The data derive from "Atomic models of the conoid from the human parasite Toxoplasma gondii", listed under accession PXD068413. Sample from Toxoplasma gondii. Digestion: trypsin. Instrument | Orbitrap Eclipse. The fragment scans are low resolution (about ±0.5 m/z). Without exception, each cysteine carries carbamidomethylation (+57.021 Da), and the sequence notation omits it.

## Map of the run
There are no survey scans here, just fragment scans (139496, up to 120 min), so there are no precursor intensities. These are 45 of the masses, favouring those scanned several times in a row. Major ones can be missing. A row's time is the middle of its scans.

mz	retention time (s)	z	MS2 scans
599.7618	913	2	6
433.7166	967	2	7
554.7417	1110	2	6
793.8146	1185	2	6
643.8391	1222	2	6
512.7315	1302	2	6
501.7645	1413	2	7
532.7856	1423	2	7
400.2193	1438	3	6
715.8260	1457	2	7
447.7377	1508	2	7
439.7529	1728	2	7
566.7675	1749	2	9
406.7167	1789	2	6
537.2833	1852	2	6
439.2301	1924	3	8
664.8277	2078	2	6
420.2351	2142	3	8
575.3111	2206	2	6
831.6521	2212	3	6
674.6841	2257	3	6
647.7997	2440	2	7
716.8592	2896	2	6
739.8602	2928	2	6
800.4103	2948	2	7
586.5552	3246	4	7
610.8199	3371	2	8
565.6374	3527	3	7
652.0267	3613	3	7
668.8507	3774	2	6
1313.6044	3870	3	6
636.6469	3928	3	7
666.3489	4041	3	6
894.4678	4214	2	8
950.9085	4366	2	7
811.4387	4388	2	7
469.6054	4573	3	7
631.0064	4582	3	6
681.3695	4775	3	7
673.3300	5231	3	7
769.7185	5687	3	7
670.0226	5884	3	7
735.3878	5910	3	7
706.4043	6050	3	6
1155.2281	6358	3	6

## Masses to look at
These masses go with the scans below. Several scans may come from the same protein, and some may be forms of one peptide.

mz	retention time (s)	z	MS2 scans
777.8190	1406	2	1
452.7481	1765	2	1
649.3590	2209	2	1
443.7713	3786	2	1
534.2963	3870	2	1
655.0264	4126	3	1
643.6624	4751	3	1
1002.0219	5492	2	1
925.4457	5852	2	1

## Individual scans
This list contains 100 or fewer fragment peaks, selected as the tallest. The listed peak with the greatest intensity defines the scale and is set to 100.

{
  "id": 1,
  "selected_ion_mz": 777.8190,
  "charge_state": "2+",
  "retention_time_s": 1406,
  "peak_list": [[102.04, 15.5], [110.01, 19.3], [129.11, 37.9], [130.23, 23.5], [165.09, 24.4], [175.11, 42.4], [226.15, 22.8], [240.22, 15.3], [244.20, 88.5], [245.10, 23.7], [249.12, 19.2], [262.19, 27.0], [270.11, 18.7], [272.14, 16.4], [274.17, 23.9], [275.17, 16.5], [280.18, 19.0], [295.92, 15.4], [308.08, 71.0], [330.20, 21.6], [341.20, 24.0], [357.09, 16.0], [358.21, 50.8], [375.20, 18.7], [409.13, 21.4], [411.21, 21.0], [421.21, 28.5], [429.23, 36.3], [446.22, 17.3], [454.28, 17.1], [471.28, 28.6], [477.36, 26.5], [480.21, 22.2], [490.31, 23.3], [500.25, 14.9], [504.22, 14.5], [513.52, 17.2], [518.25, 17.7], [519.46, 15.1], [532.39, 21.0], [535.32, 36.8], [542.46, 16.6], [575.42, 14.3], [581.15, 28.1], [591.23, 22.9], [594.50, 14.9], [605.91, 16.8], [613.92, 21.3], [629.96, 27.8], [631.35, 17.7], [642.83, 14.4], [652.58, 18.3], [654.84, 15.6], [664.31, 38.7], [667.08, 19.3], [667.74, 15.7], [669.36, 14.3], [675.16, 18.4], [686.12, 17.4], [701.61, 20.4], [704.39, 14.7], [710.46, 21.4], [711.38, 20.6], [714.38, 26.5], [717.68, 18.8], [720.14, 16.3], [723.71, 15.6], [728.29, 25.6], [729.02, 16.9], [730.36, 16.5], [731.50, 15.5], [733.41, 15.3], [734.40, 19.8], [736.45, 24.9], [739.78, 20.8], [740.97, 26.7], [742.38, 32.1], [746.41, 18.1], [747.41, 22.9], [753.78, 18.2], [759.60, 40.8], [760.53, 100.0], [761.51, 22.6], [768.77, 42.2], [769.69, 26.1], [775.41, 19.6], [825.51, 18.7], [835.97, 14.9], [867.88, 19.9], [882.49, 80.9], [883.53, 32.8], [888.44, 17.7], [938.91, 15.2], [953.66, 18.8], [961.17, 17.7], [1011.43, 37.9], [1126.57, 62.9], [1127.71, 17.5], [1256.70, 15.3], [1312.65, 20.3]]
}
Peptide: GGAGGEDEGDETAFSR
Confidence in the match: 0.99
Other contenders: none found
Source protein: Nucleolar GTP-binding protein 2 (TGME49_305750, S8GG35)
Annotated peaks: [(244.20, "y2-H2O+"), (882.49, "y8+"), (1126.57, "y10+"), (175.11, "y1+"), (768.77, "prec-H2O++"), (1011.43, "y9+"), (429.23, "b6+"), (883.53, "y8+ isotope"), (262.19, "y2+"), (480.21, "y4+"), (409.13, "y3+"), (710.46, "y6+"), (411.21, "b6-H2O+"), (1312.65, "y12+"), (825.51, "y7+"), (1127.71, "y10+ isotope"), (730.36, "b9+"), (272.14, "a5+")]

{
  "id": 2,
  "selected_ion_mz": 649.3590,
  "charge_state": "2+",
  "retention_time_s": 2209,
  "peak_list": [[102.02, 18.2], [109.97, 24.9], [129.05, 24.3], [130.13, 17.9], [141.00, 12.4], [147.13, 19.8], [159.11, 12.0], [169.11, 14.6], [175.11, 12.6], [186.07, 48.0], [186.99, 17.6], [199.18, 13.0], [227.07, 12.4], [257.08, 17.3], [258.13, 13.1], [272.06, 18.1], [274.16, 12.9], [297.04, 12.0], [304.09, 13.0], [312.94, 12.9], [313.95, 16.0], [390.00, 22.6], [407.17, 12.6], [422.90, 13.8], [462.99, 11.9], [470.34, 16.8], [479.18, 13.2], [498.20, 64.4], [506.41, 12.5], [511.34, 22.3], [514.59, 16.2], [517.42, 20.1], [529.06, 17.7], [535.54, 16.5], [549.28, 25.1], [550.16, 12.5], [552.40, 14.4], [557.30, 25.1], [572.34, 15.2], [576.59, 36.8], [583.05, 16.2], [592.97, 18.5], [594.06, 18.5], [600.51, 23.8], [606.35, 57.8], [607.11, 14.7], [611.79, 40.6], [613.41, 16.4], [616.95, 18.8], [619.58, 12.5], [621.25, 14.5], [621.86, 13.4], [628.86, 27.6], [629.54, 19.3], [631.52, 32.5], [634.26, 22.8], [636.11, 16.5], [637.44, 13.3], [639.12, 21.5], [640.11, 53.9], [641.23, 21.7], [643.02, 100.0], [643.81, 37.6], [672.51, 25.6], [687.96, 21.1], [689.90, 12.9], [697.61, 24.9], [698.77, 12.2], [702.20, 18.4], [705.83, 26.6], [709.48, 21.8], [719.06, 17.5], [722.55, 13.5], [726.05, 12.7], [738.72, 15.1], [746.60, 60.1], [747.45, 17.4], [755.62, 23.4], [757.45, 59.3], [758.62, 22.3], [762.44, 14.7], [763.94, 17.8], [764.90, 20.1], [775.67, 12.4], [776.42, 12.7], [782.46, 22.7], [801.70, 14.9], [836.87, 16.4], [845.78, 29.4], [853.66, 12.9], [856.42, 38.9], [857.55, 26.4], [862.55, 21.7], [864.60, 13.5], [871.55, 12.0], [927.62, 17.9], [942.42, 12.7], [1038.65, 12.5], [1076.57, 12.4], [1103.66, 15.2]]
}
Peptide: GQGQAVAESPLLK
Confidence in the match: 0.90
Other contenders: none found
Source protein: Histone acetyltransferase TAF1/250 (TGME49_276180, S8FAV8)
Annotated peaks: [(757.45, "y7+"), (640.11, "prec-H2O++"), (186.07, "b2+"), (856.42, "y8+"), (857.55, "y8+ isotope"), (557.30, "y5+"), (129.05, "y1-H2O+"), (758.62, "y7+ isotope"), (147.13, "y1+"), (927.62, "y9+"), (470.34, "y4+"), (169.11, "b2-NH3+"), (1038.65, "b11+ or y10-NH3+")]

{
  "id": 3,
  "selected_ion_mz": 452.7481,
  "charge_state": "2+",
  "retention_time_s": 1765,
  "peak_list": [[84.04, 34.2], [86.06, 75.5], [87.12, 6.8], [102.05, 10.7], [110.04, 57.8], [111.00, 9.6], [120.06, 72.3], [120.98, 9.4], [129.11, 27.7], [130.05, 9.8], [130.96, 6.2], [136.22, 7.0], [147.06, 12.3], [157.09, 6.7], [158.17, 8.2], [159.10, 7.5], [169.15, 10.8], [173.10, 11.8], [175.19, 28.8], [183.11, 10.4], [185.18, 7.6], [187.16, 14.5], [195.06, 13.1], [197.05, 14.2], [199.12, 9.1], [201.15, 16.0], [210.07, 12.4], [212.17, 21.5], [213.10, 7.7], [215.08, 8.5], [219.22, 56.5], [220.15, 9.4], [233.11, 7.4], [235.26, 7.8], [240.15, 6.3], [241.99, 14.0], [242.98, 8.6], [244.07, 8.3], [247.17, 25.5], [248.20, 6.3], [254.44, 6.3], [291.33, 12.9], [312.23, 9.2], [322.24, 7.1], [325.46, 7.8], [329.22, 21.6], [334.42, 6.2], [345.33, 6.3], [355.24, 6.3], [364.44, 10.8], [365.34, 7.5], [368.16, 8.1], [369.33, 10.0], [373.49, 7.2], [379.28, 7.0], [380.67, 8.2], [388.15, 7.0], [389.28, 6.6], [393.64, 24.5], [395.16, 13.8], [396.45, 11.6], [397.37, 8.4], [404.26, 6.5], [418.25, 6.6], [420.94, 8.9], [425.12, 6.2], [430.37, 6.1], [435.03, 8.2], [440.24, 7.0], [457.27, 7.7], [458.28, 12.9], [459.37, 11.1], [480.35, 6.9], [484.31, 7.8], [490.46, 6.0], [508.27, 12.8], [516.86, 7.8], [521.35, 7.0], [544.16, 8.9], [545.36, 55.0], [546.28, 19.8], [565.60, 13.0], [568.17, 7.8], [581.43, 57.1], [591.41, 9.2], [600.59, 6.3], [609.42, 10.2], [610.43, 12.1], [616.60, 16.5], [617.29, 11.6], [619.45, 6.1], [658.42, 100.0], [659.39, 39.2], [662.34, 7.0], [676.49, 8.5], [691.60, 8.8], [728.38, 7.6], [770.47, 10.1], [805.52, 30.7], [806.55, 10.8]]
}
Peptide: VFLSEGPR
Confidence in the match: 0.99
Other contenders: none found
Source protein: Splicesome-associated protein, putative (TGME49_221950, A0A125YUB5)
Annotated peaks: [(658.42, "y6+"), (86.06, "imm(L/I)"), (120.06, "imm(F)"), (219.22, "a2+"), (545.36, "y5+"), (659.39, "y6+ isotope"), (805.52, "y7+"), (175.19, "y1+"), (247.17, "b2+"), (329.22, "y3+"), (546.28, "y5+ isotope"), (458.28, "y4+"), (806.55, "y7+ isotope"), (312.23, "y3-NH3+"), (158.17, "y1-NH3+"), (440.24, "y4-H2O+"), (157.09, "y1-H2O+")]

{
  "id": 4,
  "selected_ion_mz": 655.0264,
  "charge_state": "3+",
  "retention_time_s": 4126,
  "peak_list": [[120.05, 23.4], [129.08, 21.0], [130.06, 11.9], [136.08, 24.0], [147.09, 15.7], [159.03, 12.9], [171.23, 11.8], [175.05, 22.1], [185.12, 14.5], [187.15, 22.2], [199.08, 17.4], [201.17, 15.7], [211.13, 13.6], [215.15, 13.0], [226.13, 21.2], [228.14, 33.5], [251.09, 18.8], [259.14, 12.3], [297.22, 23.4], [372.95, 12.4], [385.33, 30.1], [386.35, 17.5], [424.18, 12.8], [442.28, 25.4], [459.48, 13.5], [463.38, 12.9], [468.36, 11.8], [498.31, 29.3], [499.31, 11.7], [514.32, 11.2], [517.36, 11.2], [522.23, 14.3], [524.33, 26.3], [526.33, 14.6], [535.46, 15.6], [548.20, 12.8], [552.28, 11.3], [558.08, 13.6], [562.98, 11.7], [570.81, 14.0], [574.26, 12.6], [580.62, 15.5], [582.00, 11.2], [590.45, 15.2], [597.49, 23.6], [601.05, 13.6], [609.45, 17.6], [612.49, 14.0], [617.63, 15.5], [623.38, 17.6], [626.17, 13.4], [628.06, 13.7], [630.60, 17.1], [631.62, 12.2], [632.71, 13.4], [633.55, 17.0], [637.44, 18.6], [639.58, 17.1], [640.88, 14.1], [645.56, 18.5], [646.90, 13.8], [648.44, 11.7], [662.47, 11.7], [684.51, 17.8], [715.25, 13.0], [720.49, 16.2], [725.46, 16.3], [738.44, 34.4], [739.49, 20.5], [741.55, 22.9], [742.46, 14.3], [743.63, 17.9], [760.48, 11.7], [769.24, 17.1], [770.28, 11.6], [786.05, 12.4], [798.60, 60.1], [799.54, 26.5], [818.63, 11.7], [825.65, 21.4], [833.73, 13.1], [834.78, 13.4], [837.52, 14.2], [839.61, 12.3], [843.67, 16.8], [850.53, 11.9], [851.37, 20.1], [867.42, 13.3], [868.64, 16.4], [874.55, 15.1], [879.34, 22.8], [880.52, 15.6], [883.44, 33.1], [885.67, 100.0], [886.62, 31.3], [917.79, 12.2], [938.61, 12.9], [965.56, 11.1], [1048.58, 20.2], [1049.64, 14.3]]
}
Peptide: VQPQAPAGTDISGGSVLPLR
Confidence in the match: 0.99
Other contenders: none found
Source protein: Edge expressed protein, putative (TGME49_219080, S8G8P6)
Annotated peaks: [(885.67, "y9+"), (798.60, "y8+"), (228.14, "b2+"), (886.62, "y9+ isotope"), (385.33, "y3+"), (498.31, "y4+"), (799.54, "y8+ isotope"), (524.33, "b5+"), (597.49, "y5+"), (297.22, "a3+"), (741.55, "y7+"), (684.51, "y6+"), (720.49, "y15++"), (742.46, "y7+ isotope"), (211.13, "b2-NH3+"), (850.53, "b9+"), (499.31, "y4+ isotope"), (965.56, "b10+")]

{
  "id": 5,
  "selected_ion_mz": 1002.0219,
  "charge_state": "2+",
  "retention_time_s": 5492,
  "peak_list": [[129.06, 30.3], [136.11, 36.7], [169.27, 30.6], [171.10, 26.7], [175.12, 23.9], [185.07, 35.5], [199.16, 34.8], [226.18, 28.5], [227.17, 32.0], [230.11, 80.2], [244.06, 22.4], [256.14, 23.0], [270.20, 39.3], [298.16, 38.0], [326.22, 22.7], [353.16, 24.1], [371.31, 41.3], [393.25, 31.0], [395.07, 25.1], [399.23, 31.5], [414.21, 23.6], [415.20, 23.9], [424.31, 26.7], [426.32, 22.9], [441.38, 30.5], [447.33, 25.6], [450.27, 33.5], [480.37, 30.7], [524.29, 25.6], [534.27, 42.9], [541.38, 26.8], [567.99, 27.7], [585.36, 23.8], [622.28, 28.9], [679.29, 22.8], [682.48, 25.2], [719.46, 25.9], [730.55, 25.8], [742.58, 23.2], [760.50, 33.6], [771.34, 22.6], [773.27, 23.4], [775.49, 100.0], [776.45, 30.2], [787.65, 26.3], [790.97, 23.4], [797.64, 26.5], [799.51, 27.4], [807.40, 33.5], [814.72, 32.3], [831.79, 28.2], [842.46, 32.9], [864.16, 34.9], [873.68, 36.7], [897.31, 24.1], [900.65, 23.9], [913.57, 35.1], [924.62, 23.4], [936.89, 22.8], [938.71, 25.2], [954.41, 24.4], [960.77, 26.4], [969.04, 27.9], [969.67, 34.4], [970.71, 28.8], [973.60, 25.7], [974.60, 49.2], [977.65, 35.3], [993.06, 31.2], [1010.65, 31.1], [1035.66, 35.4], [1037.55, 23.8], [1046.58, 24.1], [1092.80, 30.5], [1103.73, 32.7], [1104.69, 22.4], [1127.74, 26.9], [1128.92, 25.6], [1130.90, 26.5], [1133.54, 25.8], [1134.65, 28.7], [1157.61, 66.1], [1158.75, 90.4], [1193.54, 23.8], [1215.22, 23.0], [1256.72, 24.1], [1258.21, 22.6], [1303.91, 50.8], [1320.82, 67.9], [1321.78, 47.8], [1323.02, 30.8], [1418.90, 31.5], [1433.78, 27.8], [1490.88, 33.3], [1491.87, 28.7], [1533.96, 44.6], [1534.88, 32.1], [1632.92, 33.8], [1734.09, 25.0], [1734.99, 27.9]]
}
Peptide: TPATVDDSLETLLLTGGGSR
Confidence in the match: 0.99
Other contenders: none found
Source protein: ABC1 family protein (TGRH88_060870, A0A7J6JUP0)
Annotated peaks: [(1303.91, "y13+"), (974.60, "y10+"), (1533.96, "y15+"), (534.27, "y6+"), (371.31, "b4+"), (270.20, "b3+"), (873.68, "y9+"), (199.16, "b2+"), (1632.92, "y16+"), (760.50, "y8+"), (1103.73, "y11+"), (1534.88, "y15+ isotope"), (1418.90, "y14+"), (993.06, "prec-H2O++"), (1734.99, "y17+ isotope"), (171.10, "a2+"), (682.48, "b7-H2O+"), (1734.09, "y17+"), (353.16, "b4-H2O+"), (175.12, "y1+"), (415.20, "y5-H2O+"), (585.36, "b6+"), (742.58, "y8-H2O+"), (1104.69, "y11+ isotope")]

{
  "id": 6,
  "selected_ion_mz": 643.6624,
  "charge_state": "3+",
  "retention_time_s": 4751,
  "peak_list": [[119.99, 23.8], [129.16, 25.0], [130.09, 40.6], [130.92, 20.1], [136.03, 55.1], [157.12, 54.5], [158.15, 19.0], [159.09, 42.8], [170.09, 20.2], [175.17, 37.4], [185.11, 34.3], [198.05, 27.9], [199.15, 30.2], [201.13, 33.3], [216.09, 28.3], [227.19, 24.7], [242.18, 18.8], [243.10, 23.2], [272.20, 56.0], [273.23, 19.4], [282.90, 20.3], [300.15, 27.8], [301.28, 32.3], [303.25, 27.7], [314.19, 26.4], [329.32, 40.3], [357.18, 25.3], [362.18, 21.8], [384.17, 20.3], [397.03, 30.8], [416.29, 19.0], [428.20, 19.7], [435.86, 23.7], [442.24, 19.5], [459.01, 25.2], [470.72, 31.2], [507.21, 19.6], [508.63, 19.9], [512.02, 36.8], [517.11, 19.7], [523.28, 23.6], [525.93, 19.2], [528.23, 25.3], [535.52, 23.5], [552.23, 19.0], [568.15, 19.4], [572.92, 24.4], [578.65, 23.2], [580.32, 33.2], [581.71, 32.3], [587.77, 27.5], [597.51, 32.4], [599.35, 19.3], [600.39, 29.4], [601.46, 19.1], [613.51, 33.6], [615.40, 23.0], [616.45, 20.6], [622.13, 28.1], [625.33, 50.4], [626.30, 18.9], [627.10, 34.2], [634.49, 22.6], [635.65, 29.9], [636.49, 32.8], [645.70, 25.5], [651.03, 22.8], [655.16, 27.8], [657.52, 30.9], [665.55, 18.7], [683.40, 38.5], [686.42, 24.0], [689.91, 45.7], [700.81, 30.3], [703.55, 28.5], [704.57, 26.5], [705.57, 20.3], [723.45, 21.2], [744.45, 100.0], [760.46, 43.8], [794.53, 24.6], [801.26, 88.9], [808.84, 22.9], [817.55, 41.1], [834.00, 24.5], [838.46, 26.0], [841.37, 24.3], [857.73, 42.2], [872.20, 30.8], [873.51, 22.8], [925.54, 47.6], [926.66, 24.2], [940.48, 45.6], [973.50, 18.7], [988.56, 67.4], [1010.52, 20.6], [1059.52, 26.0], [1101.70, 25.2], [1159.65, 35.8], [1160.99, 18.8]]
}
Peptide: GSAILSLQSFSDTFGDKR
Confidence in the match: 0.99
Other contenders: none found
Source protein: Nucleolar GTP-binding protein 2 (TGME49_305750, S8GG35)
Annotated peaks: [(744.45, "y13++"), (801.26, "y14++"), (925.54, "y8+"), (857.73, "y15++"), (329.32, "b4+"), (175.17, "y1+"), (1159.65, "y10+"), (580.32, "y10++"), (700.81, "y12++"), (303.25, "y2+"), (838.46, "y7+"), (926.66, "y8+ isotope"), (723.45, "y6+")]

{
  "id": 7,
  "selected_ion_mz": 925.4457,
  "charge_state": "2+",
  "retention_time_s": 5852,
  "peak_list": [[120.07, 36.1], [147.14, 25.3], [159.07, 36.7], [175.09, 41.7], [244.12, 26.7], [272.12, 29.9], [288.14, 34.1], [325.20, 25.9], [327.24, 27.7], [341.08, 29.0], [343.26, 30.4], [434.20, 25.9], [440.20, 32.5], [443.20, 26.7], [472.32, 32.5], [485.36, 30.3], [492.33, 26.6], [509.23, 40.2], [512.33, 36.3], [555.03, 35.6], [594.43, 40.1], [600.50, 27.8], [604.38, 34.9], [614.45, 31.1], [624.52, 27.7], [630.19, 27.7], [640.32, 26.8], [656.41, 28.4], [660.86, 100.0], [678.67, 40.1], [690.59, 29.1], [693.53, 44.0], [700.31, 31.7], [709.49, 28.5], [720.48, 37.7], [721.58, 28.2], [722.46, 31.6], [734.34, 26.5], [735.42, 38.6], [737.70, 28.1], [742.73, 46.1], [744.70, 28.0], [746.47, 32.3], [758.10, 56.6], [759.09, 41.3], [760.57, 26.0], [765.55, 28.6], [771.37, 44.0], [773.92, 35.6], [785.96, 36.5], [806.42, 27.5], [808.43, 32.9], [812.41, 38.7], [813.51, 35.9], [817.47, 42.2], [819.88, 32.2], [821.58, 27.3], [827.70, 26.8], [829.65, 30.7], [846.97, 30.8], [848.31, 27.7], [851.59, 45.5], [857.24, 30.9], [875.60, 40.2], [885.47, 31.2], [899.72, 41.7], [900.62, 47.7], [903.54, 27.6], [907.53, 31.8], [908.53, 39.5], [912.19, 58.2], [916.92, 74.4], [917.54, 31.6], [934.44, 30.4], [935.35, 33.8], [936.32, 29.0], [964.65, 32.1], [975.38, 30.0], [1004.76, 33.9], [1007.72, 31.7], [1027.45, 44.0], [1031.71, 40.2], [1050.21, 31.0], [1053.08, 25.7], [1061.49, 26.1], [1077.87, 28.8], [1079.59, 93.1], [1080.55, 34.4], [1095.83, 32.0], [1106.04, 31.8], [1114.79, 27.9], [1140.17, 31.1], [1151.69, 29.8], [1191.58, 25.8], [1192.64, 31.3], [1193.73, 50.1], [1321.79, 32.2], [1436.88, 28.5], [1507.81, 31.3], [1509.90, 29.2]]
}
Peptide: QTIADELGDVDEIFER
Confidence in the match: 0.99
Other contenders: none found
Source protein: ABC1 family protein (TGRH88_060870, A0A7J6JUP0)
Annotated peaks: [(1079.59, "y9+"), (693.53, "y5+"), (771.37, "b7+"), (175.09, "y1+"), (120.07, "imm(F)"), (1080.55, "y9+ isotope"), (808.43, "y6+"), (1321.79, "y11+"), (907.53, "y7+"), (1192.64, "y10+"), (1507.81, "y13+"), (343.26, "b3+"), (1436.88, "y12+"), (630.19, "a6+"), (640.32, "b6-H2O+"), (1061.49, "y9-H2O+"), (434.20, "y3-NH3+"), (325.20, "b3-H2O+")]

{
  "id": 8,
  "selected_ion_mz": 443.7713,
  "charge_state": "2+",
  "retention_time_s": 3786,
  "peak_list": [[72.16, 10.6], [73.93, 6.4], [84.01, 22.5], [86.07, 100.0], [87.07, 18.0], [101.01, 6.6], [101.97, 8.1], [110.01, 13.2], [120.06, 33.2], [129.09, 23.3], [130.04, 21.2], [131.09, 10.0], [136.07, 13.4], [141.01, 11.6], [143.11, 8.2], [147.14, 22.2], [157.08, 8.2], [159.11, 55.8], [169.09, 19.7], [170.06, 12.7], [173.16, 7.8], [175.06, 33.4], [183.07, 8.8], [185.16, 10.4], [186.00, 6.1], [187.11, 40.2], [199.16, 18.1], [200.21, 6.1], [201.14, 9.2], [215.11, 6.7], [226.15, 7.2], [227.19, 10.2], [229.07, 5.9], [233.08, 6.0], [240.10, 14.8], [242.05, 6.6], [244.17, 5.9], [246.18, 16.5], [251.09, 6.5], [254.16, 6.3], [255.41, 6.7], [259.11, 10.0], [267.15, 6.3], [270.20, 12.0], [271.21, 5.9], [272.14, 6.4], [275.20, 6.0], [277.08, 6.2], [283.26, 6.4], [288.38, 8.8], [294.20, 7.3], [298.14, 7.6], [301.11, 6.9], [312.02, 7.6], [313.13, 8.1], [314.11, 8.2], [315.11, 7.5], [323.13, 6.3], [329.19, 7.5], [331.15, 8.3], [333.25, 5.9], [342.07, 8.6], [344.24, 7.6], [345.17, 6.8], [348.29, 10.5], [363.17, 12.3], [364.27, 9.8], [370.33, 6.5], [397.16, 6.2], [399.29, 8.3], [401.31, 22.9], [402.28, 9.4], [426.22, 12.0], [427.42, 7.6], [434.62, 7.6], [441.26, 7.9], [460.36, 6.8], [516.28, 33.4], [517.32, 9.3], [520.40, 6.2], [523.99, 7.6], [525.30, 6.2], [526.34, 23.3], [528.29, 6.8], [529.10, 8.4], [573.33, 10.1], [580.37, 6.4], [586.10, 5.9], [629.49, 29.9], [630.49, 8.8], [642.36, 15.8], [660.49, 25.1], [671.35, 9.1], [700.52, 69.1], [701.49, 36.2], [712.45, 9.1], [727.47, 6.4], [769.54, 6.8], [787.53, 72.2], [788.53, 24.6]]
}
Peptide: VSALDLIR
Confidence in the match: 0.98
Other contenders: none found
Source protein: ABC1 family protein (TGRH88_060870, A0A7J6JUP0)
Annotated peaks: [(86.07, "imm(L/I)"), (787.53, "y7+"), (700.52, "y6+"), (159.11, "a2+"), (187.11, "b2+"), (701.49, "y6+ isotope"), (516.28, "y4+"), (175.06, "y1+"), (629.49, "y5+"), (788.53, "y7+ isotope"), (401.31, "y3+"), (169.09, "b2-H2O+"), (240.10, "b3-H2O+"), (270.20, "y2-H2O+"), (517.32, "y4+ isotope"), (712.45, "b7+"), (630.49, "y5+ isotope"), (157.08, "y1-H2O+"), (769.54, "y7-H2O+")]

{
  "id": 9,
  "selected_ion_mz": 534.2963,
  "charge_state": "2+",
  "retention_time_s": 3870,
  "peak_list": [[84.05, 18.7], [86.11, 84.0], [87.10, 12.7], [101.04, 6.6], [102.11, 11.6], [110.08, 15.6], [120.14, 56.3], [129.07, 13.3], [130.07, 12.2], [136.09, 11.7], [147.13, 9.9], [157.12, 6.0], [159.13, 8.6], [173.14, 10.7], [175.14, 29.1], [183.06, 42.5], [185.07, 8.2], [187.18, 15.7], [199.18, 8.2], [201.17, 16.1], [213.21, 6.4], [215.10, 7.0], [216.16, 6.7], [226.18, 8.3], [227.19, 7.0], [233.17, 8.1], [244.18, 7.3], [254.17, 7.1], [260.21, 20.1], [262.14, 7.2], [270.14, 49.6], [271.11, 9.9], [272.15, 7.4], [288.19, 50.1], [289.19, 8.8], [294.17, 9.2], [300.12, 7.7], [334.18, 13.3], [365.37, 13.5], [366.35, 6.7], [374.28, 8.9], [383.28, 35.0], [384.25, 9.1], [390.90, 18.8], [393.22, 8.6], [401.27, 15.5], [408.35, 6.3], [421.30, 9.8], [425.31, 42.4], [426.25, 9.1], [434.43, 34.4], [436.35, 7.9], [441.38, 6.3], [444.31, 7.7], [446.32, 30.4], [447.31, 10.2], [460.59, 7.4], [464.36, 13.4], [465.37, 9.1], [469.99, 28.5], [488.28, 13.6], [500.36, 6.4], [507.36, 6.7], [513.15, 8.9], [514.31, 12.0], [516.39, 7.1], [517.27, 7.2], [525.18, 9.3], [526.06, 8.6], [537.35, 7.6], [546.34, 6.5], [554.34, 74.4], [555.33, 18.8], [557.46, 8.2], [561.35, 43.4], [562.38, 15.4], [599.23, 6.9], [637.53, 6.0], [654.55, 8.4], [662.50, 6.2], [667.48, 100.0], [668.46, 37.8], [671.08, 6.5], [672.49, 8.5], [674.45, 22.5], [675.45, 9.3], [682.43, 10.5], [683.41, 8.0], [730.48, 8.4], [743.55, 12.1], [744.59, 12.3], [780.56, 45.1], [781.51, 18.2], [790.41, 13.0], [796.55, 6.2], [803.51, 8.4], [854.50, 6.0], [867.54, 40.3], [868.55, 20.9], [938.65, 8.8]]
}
Peptide: (+42.01)-SASLLEHLR
Confidence in the match: 0.99
Other contenders: none found
Source protein: Splicesome-associated protein, putative (TGME49_221950, A0A125YUB5)
Annotated peaks: [(667.48, "y5+"), (86.11, "imm(L/I)"), (554.34, "y4+"), (288.19, "b3+ or y2+"), (270.14, "b3-H2O+"), (780.56, "y6+"), (183.06, "b2-H2O+"), (425.31, "y3+"), (867.54, "y7+"), (668.46, "y5+ isotope"), (383.28, "b4-H2O+"), (434.43, "y7++"), (175.14, "y1+"), (469.99, "y8++"), (868.55, "y7+ isotope"), (260.21, "a3+"), (555.33, "y4+ isotope"), (390.90, "y6++ or b7++"), (781.51, "y6+ isotope"), (201.17, "b2+"), (110.08, "imm(H)"), (401.27, "b4+"), (130.07, "b1+"), (514.31, "b5+"), (102.11, "a1+"), (173.14, "a2+"), (426.25, "y3+ isotope"), (384.25, "b4-H2O+ isotope"), (938.65, "y8+"), (537.35, "y4-NH3+"), (408.35, "y3-NH3+"), (157.12, "y1-H2O+")]

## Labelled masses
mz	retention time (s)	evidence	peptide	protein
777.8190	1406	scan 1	GGAGGEDEGDETAFSR	Nucleolar GTP-binding protein 2 (S8GG35)
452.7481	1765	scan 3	VFLSEGPR	Splicesome-associated protein, putative (A0A125YUB5)
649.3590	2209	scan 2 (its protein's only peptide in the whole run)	GQGQAVAESPLLK	Histone acetyltransferase TAF1/250 (S8FAV8) (rests on one peptide)
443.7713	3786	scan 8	VSALDLIR	ABC1 family protein (A0A7J6JUP0)
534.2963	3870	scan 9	(+42.01)-SASLLEHLR	Splicesome-associated protein, putative (A0A125YUB5)
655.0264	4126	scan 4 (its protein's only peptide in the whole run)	VQPQAPAGTDISGGSVLPLR	Edge expressed protein, putative (S8G8P6) (rests on one peptide)
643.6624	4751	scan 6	GSAILSLQSFSDTFGDKR	Nucleolar GTP-binding protein 2 (S8GG35)
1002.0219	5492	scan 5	TPATVDDSLETLLLTGGGSR	ABC1 family protein (A0A7J6JUP0)
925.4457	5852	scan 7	QTIADELGDVDEIFER	ABC1 family protein (A0A7J6JUP0)

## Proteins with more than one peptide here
- Scans 1 and 6: 2 peptides of Nucleolar GTP-binding protein 2 (TGME49_305750, S8GG35). These scans cover residues 146-163 and 194-209 of its 641 residues.
- Scans 3 and 9: 2 peptides of Splicesome-associated protein, putative (TGME49_221950, A0A125YUB5). These scans cover residues 2-10 and 318-325 of its 558 residues.
- Scans 5, 7 and 8: 3 peptides of ABC1 family protein (TGRH88_060870, A0A7J6JUP0). These scans cover residues 101-116, 1604-1611 and 1667-1686 of its 1900 residues.